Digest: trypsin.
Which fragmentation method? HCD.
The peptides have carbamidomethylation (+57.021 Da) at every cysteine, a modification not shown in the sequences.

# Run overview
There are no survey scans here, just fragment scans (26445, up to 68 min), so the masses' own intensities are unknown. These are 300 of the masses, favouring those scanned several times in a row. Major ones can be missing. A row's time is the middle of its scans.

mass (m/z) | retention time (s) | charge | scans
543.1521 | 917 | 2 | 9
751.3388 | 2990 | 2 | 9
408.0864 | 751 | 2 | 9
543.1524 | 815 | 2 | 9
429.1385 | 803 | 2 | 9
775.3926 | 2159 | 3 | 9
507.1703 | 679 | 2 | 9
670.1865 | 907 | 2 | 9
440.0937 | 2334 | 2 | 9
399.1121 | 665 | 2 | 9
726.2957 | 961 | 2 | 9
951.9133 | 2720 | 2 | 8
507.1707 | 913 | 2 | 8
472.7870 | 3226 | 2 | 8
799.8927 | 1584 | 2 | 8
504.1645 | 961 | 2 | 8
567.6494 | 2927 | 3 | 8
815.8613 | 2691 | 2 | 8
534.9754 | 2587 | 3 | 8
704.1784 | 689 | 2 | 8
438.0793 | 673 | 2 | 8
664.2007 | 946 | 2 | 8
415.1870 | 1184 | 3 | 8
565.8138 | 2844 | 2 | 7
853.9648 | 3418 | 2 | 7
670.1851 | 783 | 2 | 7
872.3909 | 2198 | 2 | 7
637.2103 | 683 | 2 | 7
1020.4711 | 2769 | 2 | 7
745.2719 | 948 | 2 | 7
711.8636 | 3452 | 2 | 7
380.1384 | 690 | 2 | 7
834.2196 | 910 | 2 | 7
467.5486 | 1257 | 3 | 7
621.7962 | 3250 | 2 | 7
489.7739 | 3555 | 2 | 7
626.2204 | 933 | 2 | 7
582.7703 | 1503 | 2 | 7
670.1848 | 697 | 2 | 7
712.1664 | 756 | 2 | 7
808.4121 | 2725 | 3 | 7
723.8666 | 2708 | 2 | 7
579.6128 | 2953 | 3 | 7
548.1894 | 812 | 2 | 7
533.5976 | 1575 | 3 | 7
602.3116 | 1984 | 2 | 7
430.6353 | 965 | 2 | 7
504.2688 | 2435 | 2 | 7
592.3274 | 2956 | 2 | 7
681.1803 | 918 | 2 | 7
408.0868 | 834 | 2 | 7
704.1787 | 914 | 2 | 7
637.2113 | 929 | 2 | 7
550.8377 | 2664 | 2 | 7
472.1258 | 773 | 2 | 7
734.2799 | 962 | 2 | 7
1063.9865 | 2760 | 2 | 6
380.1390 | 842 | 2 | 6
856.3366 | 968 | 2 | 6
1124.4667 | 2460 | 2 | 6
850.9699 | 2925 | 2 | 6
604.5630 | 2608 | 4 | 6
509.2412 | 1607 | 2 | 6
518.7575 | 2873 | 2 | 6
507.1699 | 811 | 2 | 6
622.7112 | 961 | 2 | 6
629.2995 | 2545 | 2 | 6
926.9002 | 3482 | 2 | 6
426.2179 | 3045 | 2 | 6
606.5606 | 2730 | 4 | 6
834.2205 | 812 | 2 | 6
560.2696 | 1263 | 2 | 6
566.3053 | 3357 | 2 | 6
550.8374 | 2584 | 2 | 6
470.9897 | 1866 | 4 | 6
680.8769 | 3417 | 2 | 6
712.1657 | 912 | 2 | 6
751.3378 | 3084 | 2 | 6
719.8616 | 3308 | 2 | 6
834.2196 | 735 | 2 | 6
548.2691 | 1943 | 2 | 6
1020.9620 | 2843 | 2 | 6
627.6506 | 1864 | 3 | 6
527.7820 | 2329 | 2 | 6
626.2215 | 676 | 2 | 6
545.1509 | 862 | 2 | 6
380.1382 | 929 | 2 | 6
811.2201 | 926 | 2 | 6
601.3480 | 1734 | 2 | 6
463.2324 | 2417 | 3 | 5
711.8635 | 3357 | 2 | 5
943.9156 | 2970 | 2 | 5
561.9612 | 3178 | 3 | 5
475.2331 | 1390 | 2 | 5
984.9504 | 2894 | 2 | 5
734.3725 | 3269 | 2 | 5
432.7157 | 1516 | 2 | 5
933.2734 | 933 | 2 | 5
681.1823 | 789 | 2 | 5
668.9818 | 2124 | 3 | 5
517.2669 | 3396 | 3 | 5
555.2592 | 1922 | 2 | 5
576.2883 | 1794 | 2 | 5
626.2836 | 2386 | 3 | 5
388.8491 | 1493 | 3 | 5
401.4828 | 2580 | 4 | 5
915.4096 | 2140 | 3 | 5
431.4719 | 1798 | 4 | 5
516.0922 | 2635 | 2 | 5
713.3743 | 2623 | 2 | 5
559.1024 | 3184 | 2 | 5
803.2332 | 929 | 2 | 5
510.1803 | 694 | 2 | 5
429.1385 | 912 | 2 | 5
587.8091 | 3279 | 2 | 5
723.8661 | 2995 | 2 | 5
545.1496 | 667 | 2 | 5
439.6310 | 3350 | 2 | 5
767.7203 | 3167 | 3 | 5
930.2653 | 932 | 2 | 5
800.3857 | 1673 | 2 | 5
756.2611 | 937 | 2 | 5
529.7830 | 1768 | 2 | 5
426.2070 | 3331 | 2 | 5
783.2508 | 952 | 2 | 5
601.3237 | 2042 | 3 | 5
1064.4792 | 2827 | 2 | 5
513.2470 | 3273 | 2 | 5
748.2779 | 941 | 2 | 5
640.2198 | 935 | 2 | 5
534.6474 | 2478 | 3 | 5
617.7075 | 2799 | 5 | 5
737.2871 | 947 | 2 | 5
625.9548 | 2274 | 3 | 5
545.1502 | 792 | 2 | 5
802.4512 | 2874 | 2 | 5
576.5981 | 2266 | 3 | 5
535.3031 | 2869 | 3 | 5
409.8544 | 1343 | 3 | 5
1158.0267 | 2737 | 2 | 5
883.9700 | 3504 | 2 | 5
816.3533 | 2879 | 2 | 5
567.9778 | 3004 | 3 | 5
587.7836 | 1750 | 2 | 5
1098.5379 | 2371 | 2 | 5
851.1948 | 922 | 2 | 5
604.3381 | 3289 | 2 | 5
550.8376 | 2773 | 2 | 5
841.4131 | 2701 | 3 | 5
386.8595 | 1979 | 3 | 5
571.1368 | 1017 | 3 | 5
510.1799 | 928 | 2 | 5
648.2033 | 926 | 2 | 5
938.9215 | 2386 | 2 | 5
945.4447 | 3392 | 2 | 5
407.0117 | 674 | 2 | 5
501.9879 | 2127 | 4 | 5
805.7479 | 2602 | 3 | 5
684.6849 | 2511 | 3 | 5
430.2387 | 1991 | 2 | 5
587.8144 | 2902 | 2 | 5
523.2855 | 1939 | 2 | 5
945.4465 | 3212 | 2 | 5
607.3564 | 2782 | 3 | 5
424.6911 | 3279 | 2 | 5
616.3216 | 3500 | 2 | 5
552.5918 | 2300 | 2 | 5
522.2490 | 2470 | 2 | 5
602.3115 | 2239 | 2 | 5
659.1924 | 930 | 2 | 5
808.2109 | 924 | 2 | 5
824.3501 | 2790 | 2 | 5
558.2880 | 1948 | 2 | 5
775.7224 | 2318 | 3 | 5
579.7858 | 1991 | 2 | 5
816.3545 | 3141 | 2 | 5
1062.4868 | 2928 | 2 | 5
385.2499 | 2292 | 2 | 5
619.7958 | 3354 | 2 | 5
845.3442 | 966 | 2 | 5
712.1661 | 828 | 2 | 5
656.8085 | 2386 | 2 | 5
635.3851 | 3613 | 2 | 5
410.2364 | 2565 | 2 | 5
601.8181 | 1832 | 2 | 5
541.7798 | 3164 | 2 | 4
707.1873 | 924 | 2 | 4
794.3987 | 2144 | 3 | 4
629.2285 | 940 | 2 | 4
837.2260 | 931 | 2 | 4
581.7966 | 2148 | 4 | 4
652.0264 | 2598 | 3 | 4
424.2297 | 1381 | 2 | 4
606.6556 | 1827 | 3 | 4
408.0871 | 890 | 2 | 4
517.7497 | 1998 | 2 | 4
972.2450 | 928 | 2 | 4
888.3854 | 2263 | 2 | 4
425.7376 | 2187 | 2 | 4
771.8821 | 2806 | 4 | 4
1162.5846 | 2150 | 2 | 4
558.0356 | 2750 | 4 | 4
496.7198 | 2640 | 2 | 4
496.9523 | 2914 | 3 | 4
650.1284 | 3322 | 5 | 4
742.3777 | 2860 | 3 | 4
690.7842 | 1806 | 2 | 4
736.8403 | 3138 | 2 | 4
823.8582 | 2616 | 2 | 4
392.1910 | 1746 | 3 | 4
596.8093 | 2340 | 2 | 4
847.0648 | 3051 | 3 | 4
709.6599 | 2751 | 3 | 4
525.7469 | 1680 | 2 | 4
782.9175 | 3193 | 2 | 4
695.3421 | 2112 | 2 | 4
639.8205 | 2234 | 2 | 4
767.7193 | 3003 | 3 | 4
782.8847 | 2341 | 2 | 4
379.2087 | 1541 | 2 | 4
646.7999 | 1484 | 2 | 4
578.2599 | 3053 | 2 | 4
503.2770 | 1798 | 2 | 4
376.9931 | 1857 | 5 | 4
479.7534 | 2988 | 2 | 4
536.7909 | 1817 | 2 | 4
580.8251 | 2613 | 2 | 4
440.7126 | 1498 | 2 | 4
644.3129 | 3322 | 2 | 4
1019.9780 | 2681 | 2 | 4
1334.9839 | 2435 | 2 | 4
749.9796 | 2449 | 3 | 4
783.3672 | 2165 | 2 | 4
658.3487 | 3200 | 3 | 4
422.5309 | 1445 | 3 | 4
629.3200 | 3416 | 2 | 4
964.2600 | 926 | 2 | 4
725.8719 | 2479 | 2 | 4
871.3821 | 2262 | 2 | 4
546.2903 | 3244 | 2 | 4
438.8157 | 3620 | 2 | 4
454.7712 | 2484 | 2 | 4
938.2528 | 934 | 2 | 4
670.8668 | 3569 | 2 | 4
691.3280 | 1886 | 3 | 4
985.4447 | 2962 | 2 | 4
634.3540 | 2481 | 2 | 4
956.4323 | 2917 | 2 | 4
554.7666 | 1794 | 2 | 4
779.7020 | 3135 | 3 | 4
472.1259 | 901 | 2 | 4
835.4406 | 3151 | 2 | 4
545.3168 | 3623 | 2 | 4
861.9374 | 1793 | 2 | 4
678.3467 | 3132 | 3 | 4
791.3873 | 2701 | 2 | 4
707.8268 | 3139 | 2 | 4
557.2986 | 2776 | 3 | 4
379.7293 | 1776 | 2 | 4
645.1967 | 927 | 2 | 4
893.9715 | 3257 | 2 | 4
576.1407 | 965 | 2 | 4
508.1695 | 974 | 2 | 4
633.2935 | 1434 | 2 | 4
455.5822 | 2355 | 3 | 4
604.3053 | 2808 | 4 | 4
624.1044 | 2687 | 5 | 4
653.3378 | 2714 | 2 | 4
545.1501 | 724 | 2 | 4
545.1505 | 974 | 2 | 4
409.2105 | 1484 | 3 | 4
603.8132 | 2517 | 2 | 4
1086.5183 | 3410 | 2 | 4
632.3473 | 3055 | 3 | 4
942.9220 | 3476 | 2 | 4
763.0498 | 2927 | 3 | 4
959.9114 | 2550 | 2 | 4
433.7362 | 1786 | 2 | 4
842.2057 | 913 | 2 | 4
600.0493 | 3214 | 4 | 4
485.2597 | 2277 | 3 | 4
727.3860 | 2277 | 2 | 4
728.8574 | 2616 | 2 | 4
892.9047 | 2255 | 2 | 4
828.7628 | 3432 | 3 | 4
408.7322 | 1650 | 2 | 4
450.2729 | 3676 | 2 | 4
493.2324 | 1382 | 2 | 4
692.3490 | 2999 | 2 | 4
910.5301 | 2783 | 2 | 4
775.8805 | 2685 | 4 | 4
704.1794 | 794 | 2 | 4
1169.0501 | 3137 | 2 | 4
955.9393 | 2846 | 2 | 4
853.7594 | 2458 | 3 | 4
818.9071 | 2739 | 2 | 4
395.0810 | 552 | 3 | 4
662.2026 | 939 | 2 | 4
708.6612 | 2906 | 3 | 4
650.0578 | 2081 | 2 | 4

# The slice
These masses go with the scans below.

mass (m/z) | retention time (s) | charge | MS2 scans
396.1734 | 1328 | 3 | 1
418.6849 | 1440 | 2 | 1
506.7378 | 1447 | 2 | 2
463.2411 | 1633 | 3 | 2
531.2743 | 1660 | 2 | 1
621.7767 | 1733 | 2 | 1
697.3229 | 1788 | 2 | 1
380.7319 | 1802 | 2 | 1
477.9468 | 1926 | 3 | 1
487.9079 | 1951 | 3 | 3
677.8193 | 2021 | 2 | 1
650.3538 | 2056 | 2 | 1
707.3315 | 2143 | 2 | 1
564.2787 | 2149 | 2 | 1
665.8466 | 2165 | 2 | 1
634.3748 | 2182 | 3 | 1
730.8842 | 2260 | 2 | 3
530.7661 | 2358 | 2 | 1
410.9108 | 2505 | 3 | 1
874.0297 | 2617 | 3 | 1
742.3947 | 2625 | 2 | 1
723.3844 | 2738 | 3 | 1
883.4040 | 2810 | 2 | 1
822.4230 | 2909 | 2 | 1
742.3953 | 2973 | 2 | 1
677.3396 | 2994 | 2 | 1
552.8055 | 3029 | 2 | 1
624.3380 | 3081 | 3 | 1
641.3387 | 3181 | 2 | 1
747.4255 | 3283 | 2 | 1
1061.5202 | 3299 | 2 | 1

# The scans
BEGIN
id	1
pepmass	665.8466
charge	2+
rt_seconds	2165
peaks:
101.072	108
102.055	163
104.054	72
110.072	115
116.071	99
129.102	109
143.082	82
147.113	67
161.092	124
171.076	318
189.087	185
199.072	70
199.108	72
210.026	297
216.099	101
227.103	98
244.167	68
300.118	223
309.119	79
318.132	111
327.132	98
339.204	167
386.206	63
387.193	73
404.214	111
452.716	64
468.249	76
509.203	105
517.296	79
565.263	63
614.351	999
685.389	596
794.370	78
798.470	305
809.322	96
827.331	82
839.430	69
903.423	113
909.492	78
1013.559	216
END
Proposed sequence: STESQLAPLQEK
Conf.: 0.99
Alternative assignments: none
Annotated peaks: 147.113: y1, 404.214: y3, 517.296: y4, 614.351: y5, 685.389: y6, 798.470: y7, 1013.559: y9, 189.087: b2, 318.132: b3, 129.102: y1-H2O, 386.206: y3-H2O, 387.193: y3-NH3, 909.492: y8-NH3, 171.076: b2-H2O, 300.118: b3-H2O, 161.092: a2, 216.099: int(SQ), 339.204: int(PLQ), 468.249: int(PLQE), 101.072: immonium Q, 102.055: immonium E

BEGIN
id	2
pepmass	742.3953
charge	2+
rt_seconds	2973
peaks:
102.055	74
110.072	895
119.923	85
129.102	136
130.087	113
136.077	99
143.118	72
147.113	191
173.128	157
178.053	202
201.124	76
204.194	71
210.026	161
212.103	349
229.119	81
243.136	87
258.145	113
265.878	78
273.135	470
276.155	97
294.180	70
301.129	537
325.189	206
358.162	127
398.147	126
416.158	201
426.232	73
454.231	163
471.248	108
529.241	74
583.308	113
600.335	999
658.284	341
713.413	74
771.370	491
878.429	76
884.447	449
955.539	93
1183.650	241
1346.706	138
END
Proposed sequence: HYDLELIPNLEK
Conf.: 0.99
Alternative assignments: none
Annotated peaks: 147.113: y1, 276.155: y2, 600.335: y5, 713.413: y6, 955.539: y8, 1183.650: y10, 1346.706: y11, 301.129: b2, 416.158: b3, 529.241: b4, 658.284: b5, 771.370: b6, 884.447: b7, 129.102: y1-H2O, 130.087: y1-NH3, 258.145: y2-H2O, 583.308: y5-NH3, 398.147: b3-H2O, 273.135: a2, 201.124: int(DL-CO), 212.103: int(PN), 229.119: int(DL), 243.136: int(LE), 325.189: int(IPN), 358.162: int(DLE), 454.231: int(PNLE), 471.248: int(DLEL), 102.055: immonium E, 110.072: immonium H, 136.077: immonium Y

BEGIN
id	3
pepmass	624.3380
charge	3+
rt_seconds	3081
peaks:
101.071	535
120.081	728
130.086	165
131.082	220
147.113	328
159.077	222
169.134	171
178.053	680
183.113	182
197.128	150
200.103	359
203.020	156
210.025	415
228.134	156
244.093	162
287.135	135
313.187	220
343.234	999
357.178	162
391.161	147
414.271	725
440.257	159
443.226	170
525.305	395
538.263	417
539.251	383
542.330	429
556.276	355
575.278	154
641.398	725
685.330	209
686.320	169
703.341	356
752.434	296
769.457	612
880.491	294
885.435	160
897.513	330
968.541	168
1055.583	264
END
Proposed sequence: QALQDFLSAQQVQAPVK
Conf.: 0.99
Alternative assignments: none
Annotated peaks: 147.113: y1, 343.234: y3, 414.271: y4, 542.330: y5, 641.398: y6, 769.457: y7, 897.513: y8, 1055.583: y10, 200.103: b2, 313.187: b3, 556.276: b5, 703.341: b6, 130.086: y1-NH3, 525.305: y5-NH3, 752.434: y7-NH3, 880.491: y8-NH3, 538.263: b5-H2O, 539.251: b5-NH3, 685.330: b6-H2O, 686.320: b6-NH3, 101.071: a1, 131.082: int(SA-CO), 159.077: int(SA), 169.134: int(PV-CO), 197.128: int(PV), 228.134: int(QV), 244.093: int(QD), 287.135: int(SAQ), 357.178: int(LQD), 391.161: int(QDF), 120.081: immonium F

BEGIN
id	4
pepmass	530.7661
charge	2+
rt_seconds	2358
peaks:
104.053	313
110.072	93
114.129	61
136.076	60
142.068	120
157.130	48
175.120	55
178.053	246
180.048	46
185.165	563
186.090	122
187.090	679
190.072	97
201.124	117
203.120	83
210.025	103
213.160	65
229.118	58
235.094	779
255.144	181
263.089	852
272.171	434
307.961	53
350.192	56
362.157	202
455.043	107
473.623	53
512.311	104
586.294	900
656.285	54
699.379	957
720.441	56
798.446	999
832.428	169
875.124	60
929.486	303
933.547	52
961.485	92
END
Proposed sequence: MMVLGQEPR
Conf.: 0.99
Alternative assignments: none
Annotated peaks: 175.120: y1, 272.171: y2, 586.294: y5, 699.379: y6, 350.192: y6^2, 798.446: y7, 929.486: y8, 263.089: b2, 362.157: b3, 255.144: y2-NH3, 235.094: a2, 185.165: int(VL-CO), 213.160: int(VL), 104.053: immonium M

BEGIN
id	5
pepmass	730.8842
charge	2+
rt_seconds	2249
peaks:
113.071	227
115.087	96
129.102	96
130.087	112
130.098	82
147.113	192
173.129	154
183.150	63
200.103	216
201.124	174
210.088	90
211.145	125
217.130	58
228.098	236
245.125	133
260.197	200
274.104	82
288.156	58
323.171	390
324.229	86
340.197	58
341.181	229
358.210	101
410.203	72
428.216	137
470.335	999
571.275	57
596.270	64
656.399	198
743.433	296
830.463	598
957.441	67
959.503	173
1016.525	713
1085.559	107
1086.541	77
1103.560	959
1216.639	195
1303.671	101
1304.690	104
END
Proposed sequence: RSLSGESSGEPLIK isolated at M+1
Conf.: 0.90
Alternative assignments: none
Annotated peaks: 147.113: y1, 260.197: y2, 470.335: y4, 656.399: y6, 743.433: y7, 830.463: y8, 959.503: y9, 1016.525: y10, 1103.560: y11, 1216.639: y12, 1303.671: y13, 129.102: y1-H2O, 130.087: y1-NH3, 1085.559: y11-H2O, 1086.541: y11-NH3, 340.197: b3-NH3, 173.129: int(SL-CO), 183.150: int(PL-CO), 201.124: int(SL), 211.145: int(PL), 274.104: int(SGE), 288.156: int(SLS), 324.229: int(PLI)

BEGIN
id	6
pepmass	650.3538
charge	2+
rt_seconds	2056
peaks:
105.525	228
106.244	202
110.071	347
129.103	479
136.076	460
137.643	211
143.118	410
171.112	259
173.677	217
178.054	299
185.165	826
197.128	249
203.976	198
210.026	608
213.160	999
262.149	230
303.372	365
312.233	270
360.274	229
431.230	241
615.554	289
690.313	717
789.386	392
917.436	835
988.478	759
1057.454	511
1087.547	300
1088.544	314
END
Proposed sequence: LVVAGAVGSNEQR
Conf.: 0.90
Alternative assignments: none
Annotated peaks: 690.313: y6, 789.386: y7, 917.436: y9, 988.478: y10, 1087.547: y11, 213.160: b2, 312.233: b3, 185.165: a2, 143.118: int(VA-CO), 171.112: int(VA), 1088.544: y11+i

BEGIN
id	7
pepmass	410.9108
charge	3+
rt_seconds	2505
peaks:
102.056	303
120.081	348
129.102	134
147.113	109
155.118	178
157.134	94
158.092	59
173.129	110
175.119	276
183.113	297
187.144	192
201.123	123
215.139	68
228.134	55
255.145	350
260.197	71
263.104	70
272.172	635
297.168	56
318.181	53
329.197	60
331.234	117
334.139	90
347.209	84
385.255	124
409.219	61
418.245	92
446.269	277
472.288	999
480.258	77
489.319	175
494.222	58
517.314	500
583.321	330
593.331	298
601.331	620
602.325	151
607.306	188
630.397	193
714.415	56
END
Proposed sequence: KFAVALESIPR
Conf.: 0.99
Alternative assignments: none
Annotated peaks: 175.119: y1, 272.172: y2, 385.255: y3, 472.288: y4, 601.331: y5, 714.415: y6, 347.209: b3, 517.314: b5, 630.397: b6, 158.092: y1-NH3, 255.145: y2-NH3, 228.134: y4-NH3^2, 583.321: y5-H2O, 329.197: b3-H2O, 489.319: a5, 173.129: int(SI-CO), 183.113: int(SI-H2O), 201.123: int(SI), 318.181: int(FAV), 102.056: immonium E, 120.081: immonium F

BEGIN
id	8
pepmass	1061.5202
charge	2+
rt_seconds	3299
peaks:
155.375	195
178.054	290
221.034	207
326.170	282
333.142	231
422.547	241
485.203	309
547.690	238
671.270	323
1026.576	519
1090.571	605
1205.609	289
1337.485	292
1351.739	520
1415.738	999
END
Proposed sequence: STGSSTWPLDPGVEVTLTM(+15.99)K
Conf.: 0.60
Alternative assignments: none
Annotated peaks: 1090.571: y10, 1205.609: y11, 1415.738: y13, 333.142: b4, 1026.576: y10-CH4SO, 1351.739: y13-CH4SO, 326.170: int(PLD)

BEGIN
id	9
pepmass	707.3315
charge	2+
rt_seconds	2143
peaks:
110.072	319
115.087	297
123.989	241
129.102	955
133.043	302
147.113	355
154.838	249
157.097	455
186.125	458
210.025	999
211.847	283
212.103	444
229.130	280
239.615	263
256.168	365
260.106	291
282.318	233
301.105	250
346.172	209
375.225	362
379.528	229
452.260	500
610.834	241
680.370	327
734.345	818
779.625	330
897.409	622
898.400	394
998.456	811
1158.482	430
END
Proposed sequence: GVVCTYGACAVEK
Conf.: 0.99
Alternative assignments: none
Annotated peaks: 147.113: y1, 375.225: y3, 734.345: y7, 897.409: y8, 998.456: y9, 1158.482: y10, 157.097: b2, 256.168: b3, 129.102: a2, 260.106: int(VC), 133.043: immonium C(cam)

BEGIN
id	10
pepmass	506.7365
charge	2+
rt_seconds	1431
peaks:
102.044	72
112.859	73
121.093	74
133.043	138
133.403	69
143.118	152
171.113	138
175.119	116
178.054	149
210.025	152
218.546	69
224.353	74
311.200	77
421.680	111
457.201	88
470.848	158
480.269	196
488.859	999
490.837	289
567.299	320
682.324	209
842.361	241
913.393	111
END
Proposed sequence: VACDSPAHR
Conf.: 0.99
Alternative assignments: none
Annotated peaks: 175.119: y1, 480.269: y4, 567.299: y5, 682.324: y6, 842.361: y7, 421.680: y7^2, 913.393: y8, 457.201: y8^2, 171.113: b2, 143.118: a2, 133.043: immonium C(cam)

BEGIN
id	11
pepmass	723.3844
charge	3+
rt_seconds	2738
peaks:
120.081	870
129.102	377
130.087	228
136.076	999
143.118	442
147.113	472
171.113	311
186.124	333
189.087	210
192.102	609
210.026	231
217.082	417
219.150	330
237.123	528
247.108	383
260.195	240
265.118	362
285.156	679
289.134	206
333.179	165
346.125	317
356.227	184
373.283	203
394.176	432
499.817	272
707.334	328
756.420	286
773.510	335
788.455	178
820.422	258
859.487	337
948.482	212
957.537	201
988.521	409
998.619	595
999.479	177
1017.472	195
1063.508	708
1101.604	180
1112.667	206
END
Proposed sequence: YTFVEQCKNPQSVTILIK
Conf.: 0.90
Alternative assignments: none
Annotated peaks: 147.113: y1, 260.195: y2, 373.283: y3, 773.510: y7, 998.619: y9, 499.817: y9^2, 1112.667: y10, 265.118: b2, 129.102: y1-H2O, 130.087: y1-NH3, 756.420: y13-NH3^2, 247.108: b2-H2O, 394.176: b3-H2O, 237.123: a2, 289.134: int(CK), 120.081: immonium F, 136.076: immonium Y
Another precursor seems to contribute: GLNVDQLNM(+15.99)LGEK (2+, m/z 723.87): 171.113: b2, 285.156: b3, 333.179: y3, 707.334: y6, 820.422: y7, 948.482: y8, 1063.508: y9

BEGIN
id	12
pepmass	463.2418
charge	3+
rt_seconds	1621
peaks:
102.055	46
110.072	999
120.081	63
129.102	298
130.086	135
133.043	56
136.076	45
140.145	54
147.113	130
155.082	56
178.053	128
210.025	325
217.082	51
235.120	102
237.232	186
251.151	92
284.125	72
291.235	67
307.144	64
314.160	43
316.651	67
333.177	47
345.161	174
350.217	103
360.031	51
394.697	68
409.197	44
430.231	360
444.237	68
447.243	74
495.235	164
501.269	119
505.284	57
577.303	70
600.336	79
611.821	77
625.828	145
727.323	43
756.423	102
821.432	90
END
Proposed sequence: HPPYHGVVAPGEK
Conf.: 0.99
Alternative assignments: none
Annotated peaks: 147.113: y1, 333.177: y3, 430.231: y4, 501.269: y5, 600.336: y6, 756.423: y8, 447.243: y9^2, 577.303: y11^2, 625.828: y12^2, 235.120: b2, 495.235: b4, 316.651: b5^2, 345.161: b6^2, 394.697: b7^2, 444.237: b8^2, 129.102: y1-H2O, 130.086: y1-NH3, 314.160: b3-H2O, 155.082: int(PG), 284.125: int(PGE), 102.055: immonium E, 110.072: immonium H, 136.076: immonium Y

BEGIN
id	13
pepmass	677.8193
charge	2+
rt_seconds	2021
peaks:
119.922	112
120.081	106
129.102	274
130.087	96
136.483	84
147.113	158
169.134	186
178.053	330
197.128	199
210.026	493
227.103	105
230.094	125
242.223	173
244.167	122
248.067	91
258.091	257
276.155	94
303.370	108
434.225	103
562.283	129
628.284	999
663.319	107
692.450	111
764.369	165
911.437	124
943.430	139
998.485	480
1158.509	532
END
Proposed sequence: VPCSFTTGATGEK
Conf.: 0.99
Alternative assignments: none
Annotated peaks: 147.113: y1, 276.155: y2, 434.225: y4, 562.283: y6, 998.485: y10, 1158.509: y11, 628.284: y12^2, 197.128: b2, 129.102: y1-H2O, 130.087: y1-NH3, 169.134: a2, 230.094: int(PC-CO), 248.067: int(CS), 258.091: int(PC), 120.081: immonium F

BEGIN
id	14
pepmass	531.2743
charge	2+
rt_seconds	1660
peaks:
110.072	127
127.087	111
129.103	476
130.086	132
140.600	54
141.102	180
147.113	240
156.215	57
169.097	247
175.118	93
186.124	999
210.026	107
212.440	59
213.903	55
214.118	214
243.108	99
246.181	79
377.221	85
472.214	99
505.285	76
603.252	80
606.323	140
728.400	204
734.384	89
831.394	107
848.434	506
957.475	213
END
Proposed sequence: NVNQTQMVK
Conf.: 0.99
Alternative assignments: none
Annotated peaks: 147.113: y1, 246.181: y2, 377.221: y3, 505.285: y4, 606.323: y5, 734.384: y6, 848.434: y7, 214.118: b2, 129.103: y1-H2O, 130.086: y1-NH3, 831.394: y7-NH3, 186.124: a2, 243.108: int(NQ), 472.214: int(NQTQ)

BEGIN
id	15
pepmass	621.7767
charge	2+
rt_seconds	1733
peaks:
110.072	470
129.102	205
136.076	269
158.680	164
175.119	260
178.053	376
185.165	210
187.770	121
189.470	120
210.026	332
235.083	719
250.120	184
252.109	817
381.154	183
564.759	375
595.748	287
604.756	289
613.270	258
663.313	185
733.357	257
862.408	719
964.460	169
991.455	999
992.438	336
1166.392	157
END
Proposed sequence: NHEEEMNALR
Conf.: 0.80
Alternative assignments: none
Annotated peaks: 175.119: y1, 862.408: y7, 991.455: y8, 564.759: y9^2, 252.109: b2, 381.154: b3, 235.083: b2-NH3, 613.270: precursor-NH3^2, 110.072: immonium H

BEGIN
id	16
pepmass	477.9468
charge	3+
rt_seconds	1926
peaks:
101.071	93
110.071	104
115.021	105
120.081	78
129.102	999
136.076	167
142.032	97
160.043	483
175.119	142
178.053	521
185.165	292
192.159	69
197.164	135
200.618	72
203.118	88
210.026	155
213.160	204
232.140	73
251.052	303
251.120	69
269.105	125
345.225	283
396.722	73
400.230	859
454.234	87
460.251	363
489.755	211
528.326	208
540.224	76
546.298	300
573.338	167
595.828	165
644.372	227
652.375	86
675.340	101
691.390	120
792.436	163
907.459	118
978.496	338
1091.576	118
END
Proposed sequence: KLVIADTYKPAGR
Conf.: 0.99
Alternative assignments: none
Annotated peaks: 175.119: y1, 232.140: y2, 400.230: y4, 200.618: y4^2, 528.326: y5, 691.390: y6, 792.436: y7, 396.722: y7^2, 907.459: y8, 454.234: y8^2, 978.496: y9, 489.755: y9^2, 1091.576: y10, 546.298: y10^2, 595.828: y11^2, 652.375: y12^2, 136.076: immonium Y

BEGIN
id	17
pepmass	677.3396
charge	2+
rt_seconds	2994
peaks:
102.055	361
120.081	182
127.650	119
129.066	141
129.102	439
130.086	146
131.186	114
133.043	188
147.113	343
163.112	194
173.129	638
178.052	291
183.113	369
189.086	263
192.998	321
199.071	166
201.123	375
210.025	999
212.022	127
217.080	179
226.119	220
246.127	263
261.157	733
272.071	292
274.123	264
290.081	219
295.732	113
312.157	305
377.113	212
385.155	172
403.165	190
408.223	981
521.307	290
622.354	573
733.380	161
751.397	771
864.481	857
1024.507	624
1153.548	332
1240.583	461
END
Proposed sequence: LSECLETIFNK
Conf.: 0.99
Alternative assignments: none
Annotated peaks: 147.113: y1, 261.157: y2, 408.223: y3, 521.307: y4, 622.354: y5, 751.397: y6, 864.481: y7, 1024.507: y8, 1153.548: y9, 1240.583: y10, 201.123: b2, 129.102: y1-H2O, 130.086: y1-NH3, 733.380: y6-H2O, 183.113: b2-H2O, 312.157: b3-H2O, 173.129: a2, 189.086: int(SE-CO), 199.071: int(SE-H2O), 217.080: int(SE), 246.127: int(CL-CO), 272.071: int(EC-H2O), 274.123: int(CL), 290.081: int(EC), 377.113: int(SEC), 385.155: int(ECL-H2O), 403.165: int(ECL), 102.055: immonium E, 120.081: immonium F, 133.043: immonium C(cam)

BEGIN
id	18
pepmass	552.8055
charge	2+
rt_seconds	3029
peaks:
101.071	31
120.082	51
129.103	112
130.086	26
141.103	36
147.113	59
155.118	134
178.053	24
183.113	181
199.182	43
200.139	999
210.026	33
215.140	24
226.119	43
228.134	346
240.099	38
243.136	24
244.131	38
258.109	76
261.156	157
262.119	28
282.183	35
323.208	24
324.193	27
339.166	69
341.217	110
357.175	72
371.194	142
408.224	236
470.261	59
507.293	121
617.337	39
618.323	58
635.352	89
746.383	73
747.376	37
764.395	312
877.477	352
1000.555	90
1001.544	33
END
Proposed sequence: NLIEQVFNK
Conf.: 0.99
Alternative assignments: none
Annotated peaks: 147.113: y1, 261.156: y2, 408.224: y3, 507.293: y4, 635.352: y5, 764.395: y6, 877.477: y7, 228.134: b2, 341.217: b3, 470.261: b4, 129.103: y1-H2O, 130.086: y1-NH3, 244.131: y2-NH3, 618.323: y5-NH3, 746.383: y6-H2O, 323.208: b3-H2O, 324.193: b3-NH3, 200.139: a2, 215.140: int(IE-CO), 240.099: int(EQ-H2O), 243.136: int(IE), 258.109: int(EQ), 262.119: int(FN), 339.166: int(EQV-H2O), 357.175: int(EQV), 371.194: int(IEQ), 101.071: immonium Q, 120.082: immonium F

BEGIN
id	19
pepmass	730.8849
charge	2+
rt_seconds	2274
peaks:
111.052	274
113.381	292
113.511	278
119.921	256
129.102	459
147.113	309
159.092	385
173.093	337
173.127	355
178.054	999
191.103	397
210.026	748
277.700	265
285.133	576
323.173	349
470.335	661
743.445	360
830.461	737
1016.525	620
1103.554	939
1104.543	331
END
Proposed sequence: RSLSGESSGEPLIK isolated at M+1
Conf.: 0.85
Alternative assignments: none
Annotated peaks: 147.113: y1, 470.335: y4, 830.461: y8, 1016.525: y10, 1103.554: y11, 129.102: y1-H2O

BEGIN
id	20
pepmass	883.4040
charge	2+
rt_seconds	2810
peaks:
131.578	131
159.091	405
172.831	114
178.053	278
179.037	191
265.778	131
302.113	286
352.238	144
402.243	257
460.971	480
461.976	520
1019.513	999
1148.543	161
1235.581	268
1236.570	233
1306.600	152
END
Proposed sequence: WDASASEPEYLDQVR
Conf.: 0.90
Alternative assignments: none
Annotated peaks: 402.243: y3, 1019.513: y8, 1148.543: y9, 1235.581: y10, 1306.600: y11, 302.113: b2, 159.091: immonium W

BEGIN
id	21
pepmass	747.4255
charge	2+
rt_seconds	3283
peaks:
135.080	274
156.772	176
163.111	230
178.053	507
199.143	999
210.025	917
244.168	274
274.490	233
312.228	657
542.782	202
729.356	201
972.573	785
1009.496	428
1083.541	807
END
Proposed sequence: VVIVPTSLFYNNK
Conf.: 0.70
Alternative assignments: none
Annotated peaks: 1083.541: y9, 199.143: b2, 312.228: b3

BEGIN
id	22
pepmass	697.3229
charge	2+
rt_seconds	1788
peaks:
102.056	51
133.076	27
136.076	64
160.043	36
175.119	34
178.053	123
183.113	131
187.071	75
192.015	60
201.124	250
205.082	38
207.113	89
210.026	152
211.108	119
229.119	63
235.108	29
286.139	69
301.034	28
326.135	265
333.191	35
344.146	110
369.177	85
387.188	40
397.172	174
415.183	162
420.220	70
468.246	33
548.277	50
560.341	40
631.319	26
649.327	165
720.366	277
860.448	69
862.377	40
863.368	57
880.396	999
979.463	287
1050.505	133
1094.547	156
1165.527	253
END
Proposed sequence: EVDAVCATQSGTR
Conf.: 0.99
Alternative assignments: none
Annotated peaks: 175.119: y1, 333.191: y3, 420.220: y4, 548.277: y5, 649.327: y6, 720.366: y7, 880.396: y8, 979.463: y9, 1050.505: y10, 1165.527: y11, 229.119: b2, 344.146: b3, 415.183: b4, 631.319: y6-H2O, 862.377: y8-H2O, 863.368: y8-NH3, 211.108: b2-H2O, 326.135: b3-H2O, 397.172: b4-H2O, 102.056: a1, 201.124: a2, 387.188: a4, 187.071: int(DA), 286.139: int(VDA)

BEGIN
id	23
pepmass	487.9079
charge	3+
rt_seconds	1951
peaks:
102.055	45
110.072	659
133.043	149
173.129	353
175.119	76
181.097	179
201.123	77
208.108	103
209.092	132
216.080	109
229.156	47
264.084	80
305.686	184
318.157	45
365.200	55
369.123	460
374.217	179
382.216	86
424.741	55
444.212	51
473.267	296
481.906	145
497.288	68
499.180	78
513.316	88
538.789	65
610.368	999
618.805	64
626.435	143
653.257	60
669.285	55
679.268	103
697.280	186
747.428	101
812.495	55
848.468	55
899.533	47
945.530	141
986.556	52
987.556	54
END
Proposed sequence: QPCMPTHPQRPL
Conf.: 0.99
Alternative assignments: none
Annotated peaks: 229.156: y2, 513.316: y4, 610.368: y5, 305.686: y5^2, 747.428: y6, 374.217: y6^2, 848.468: y7, 424.741: y7^2, 945.530: y8, 473.267: y8^2, 538.789: y9^2, 618.805: y10^2, 208.108: b2-H2O, 209.092: b2-NH3, 369.123: b3-NH3, 499.180: b4-H2O, 697.280: b6-H2O, 481.906: precursor-H2O^3, 110.072: immonium H, 133.043: immonium C(cam)

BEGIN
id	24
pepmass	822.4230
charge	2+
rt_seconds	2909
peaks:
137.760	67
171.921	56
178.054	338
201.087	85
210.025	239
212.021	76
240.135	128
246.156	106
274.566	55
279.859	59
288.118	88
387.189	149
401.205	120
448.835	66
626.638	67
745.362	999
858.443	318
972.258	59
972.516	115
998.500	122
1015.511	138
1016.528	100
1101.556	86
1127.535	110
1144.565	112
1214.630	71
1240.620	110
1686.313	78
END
Proposed sequence: VSAELERLPSWEAR isolated at M+1
Conf.: 0.75
Alternative assignments: none
Annotated peaks: 246.156: y2, 745.362: y6, 858.443: y7, 387.189: b4, 240.135: b3-H2O, 201.087: int(AE), 288.118: int(SAE), 401.205: int(SAEL)

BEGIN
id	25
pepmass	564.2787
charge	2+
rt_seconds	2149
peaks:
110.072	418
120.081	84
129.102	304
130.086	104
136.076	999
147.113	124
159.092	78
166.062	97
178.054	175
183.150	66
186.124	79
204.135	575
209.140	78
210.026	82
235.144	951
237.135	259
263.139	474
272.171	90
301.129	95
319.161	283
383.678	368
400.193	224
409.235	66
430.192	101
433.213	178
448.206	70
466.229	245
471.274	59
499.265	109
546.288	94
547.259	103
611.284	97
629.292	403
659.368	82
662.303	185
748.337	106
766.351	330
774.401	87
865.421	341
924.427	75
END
Proposed sequence: YVVHYFN(+0.98)GK
Conf.: 0.99
Alternative assignments: none
Annotated peaks: 147.113: y1, 204.135: y2, 319.161: y3, 466.229: y4, 629.292: y5, 766.351: y6, 383.678: y6^2, 865.421: y7, 433.213: y7^2, 263.139: b2, 499.265: b4, 924.427: b7, 129.102: y1-H2O, 130.086: y1-NH3, 186.124: y2-H2O, 235.144: a2, 471.274: a4, 209.140: int(VH-CO), 237.135: int(VH), 301.129: int(HY), 110.072: immonium H, 120.081: immonium F, 136.076: immonium Y

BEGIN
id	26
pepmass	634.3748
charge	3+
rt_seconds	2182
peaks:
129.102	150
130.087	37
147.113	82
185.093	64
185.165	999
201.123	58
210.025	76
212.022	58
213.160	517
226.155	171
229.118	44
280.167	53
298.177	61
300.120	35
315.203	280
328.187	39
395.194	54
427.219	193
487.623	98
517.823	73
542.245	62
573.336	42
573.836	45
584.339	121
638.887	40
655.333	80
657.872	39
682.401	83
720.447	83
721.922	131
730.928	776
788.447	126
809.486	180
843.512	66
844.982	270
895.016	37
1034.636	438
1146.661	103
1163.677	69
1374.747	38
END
Proposed sequence: LVLDPSLEPKPKPATPAK
Conf.: 0.99
Alternative assignments: none
Annotated peaks: 147.113: y1, 315.203: y3, 584.339: y6, 809.486: y8, 1034.636: y10, 517.823: y10^2, 1163.677: y11, 638.887: y12^2, 682.401: y13^2, 730.928: y14^2, 788.447: y15^2, 844.982: y16^2, 213.160: b2, 129.102: y1-H2O, 130.087: y1-NH3, 201.123: y2-NH3, 298.177: y3-NH3, 1146.661: y11-NH3, 573.336: y11-H2O^2, 721.922: y14-H2O^2, 185.165: a2, 185.093: int(PS), 226.155: int(PK), 229.118: int(LD), 300.120: int(DPS), 328.187: int(VLD), 427.219: int(PSLE), 573.836: y11-H2O^2+i

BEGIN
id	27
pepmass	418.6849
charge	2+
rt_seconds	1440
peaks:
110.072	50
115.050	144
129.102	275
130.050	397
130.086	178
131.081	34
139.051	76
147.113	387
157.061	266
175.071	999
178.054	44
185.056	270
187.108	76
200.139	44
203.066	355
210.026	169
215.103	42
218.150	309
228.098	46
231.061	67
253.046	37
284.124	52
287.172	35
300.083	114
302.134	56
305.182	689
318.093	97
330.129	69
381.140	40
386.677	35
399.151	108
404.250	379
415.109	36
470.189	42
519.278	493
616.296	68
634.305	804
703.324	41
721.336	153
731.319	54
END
Proposed sequence: DSDDVSAK
Conf.: 0.99
Alternative assignments: none
Annotated peaks: 147.113: y1, 218.150: y2, 305.182: y3, 404.250: y4, 519.278: y5, 634.305: y6, 721.336: y7, 203.066: b2, 318.093: b3, 129.102: y1-H2O, 130.086: y1-NH3, 200.139: y2-H2O, 287.172: y3-H2O, 616.296: y6-H2O, 703.324: y7-H2O, 185.056: b2-H2O, 300.083: b3-H2O, 415.109: b4-H2O, 175.071: a2, 187.108: int(VS), 215.103: int(DV), 231.061: int(DD), 284.124: int(DVS-H2O), 302.134: int(DVS), 330.129: int(DDV)

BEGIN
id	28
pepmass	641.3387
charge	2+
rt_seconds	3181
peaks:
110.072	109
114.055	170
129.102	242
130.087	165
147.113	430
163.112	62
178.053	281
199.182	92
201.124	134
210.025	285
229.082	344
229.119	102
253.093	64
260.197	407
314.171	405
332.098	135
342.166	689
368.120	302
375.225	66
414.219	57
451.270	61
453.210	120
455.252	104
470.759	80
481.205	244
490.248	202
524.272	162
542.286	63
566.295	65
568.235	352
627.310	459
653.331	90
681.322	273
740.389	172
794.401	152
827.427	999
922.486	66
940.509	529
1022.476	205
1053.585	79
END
Proposed sequence: (+42.01)-ADLLSIHDDIK
Conf.: 0.99
Alternative assignments: none
Annotated peaks: 147.113: y1, 260.197: y2, 375.225: y3, 490.248: y4, 627.310: y5, 740.389: y6, 827.427: y7, 414.219: y7^2, 940.509: y8, 470.759: y8^2, 1053.585: y9, 114.055: b1, 229.082: b2, 342.166: b3, 455.252: b4, 542.286: b5, 1022.476: b9, 129.102: y1-H2O, 130.087: y1-NH3, 524.272: b5-H2O, 314.171: a3, 201.124: int(LS), 229.119: int(DL), 253.093: int(HD), 368.120: int(HDD), 451.270: int(LSIH), 453.210: int(SIHD), 481.205: int(IHDD), 110.072: immonium H

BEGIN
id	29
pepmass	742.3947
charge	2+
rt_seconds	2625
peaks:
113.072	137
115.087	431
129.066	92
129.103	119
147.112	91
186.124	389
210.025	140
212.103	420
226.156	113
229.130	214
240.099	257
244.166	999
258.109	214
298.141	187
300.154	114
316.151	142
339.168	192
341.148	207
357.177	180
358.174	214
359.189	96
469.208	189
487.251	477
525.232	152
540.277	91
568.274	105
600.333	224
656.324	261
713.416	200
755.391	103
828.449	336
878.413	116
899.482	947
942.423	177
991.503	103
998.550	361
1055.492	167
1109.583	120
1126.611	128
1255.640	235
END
Proposed sequence: AR(+0.98)EQVADLIGADPK
Conf.: 0.90
Alternative assignments: none
Annotated peaks: 147.112: y1, 244.166: y2, 359.189: y3, 487.251: y5, 600.333: y6, 713.416: y7, 828.449: y8, 899.482: y9, 998.550: y10, 1126.611: y11, 1255.640: y12, 229.130: b2, 358.174: b3, 656.324: b6, 129.103: y1-H2O, 226.156: y2-H2O, 1109.583: y11-NH3, 212.103: b2-NH3, 341.148: b3-NH3, 469.208: b4-NH3, 568.274: b5-NH3, 129.066: int(GA), 240.099: int(EQ-H2O), 258.109: int(EQ), 300.154: int(ADL), 339.168: int(EQV-H2O), 357.177: int(EQV)

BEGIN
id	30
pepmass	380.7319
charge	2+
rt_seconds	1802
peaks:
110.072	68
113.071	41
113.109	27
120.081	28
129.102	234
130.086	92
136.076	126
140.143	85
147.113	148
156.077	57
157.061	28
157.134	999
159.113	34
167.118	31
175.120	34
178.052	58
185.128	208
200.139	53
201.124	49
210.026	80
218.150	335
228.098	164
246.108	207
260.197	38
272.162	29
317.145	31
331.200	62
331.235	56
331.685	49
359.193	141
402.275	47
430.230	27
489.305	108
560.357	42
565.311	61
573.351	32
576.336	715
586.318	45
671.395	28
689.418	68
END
Proposed sequence: ALSSAIAK
Conf.: 0.99
Alternative assignments: none
Annotated peaks: 147.113: y1, 218.150: y2, 331.235: y3, 402.275: y4, 489.305: y5, 576.336: y6, 689.418: y7, 185.128: b2, 272.162: b3, 359.193: b4, 430.230: b5, 129.102: y1-H2O, 130.086: y1-NH3, 200.139: y2-H2O, 201.124: y2-NH3, 167.118: b2-H2O, 157.134: a2, 331.200: a4, 228.098: int(SSA-H2O), 246.108: int(SSA)

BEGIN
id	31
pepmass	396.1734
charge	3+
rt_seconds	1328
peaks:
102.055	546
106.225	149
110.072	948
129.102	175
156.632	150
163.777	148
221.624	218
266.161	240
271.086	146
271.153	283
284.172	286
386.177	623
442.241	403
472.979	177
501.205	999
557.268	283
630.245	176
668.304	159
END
Proposed sequence: RNDDEDSAHK
Conf.: 0.99
Alternative assignments: none
Annotated peaks: 284.172: y2, 442.241: y4, 221.624: y4^2, 557.268: y5, 271.153: b2, 386.177: b3, 501.205: b4, 630.245: b5, 129.102: y1-H2O, 266.161: y2-H2O, 668.304: y6-H2O, 102.055: immonium E, 110.072: immonium H

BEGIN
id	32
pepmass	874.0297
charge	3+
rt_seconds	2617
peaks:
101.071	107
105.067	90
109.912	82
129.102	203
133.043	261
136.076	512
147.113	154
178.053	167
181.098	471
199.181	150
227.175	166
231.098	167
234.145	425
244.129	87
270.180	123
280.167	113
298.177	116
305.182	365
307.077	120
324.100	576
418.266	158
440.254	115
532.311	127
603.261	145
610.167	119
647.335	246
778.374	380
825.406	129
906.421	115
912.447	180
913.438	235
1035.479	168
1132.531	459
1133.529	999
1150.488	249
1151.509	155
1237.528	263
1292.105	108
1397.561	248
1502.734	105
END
Proposed sequence: YCPSIAAGGVSCCSDEQMDNLASK
Conf.: 0.99
Alternative assignments: none
Annotated peaks: 147.113: y1, 234.145: y2, 305.182: y3, 418.266: y4, 532.311: y5, 647.335: y6, 778.374: y7, 906.421: y8, 1035.479: y9, 1150.488: y10, 1237.528: y11, 1397.561: y12, 324.100: b2, 129.102: y1-H2O, 603.261: b5-H2O, 244.129: int(GVS), 280.167: int(PSI-H2O), 298.177: int(PSI), 101.071: immonium Q, 133.043: immonium C(cam), 136.076: immonium Y

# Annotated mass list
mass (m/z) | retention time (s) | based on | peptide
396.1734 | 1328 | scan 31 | RNDDEDSAHK
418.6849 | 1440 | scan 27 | DSDDVSAK
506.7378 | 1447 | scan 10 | VACDSPAHR
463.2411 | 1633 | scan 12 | HPPYHGVVAPGEK
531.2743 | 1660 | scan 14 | NVNQTQMVK
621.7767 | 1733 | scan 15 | NHEEEMNALR (uncertain)
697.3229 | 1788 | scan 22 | EVDAVCATQSGTR
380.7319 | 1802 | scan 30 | ALSSAIAK
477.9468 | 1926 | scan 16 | KLVIADTYKPAGR
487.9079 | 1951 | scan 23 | QPCMPTHPQRPL
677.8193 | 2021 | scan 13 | VPCSFTTGATGEK
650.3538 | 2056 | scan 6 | LVVAGAVGSNEQR
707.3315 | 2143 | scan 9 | GVVCTYGACAVEK
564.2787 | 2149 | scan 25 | YVVHYFN(+0.98)GK
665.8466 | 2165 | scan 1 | STESQLAPLQEK
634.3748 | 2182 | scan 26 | LVLDPSLEPKPKPATPAK
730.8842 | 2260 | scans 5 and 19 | RSLSGESSGEPLIK isolated at M+1
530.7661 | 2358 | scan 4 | MMVLGQEPR
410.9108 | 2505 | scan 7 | KFAVALESIPR
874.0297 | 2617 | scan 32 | YCPSIAAGGVSCCSDEQMDNLASK
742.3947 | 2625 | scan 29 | AR(+0.98)EQVADLIGADPK
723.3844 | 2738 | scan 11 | YTFVEQCKNPQSVTILIK
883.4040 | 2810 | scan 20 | WDASASEPEYLDQVR
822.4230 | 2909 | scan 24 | VSAELERLPSWEAR isolated at M+1 (uncertain)
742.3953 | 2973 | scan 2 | HYDLELIPNLEK
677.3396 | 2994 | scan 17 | LSECLETIFNK
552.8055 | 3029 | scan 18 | NLIEQVFNK
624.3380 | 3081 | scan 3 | QALQDFLSAQQVQAPVK
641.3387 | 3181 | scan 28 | (+42.01)-ADLLSIHDDIK
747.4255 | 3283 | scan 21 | VVIVPTSLFYNNK (uncertain)
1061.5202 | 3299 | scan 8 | STGSSTWPLDPGVEVTLTM(+15.99)K (uncertain)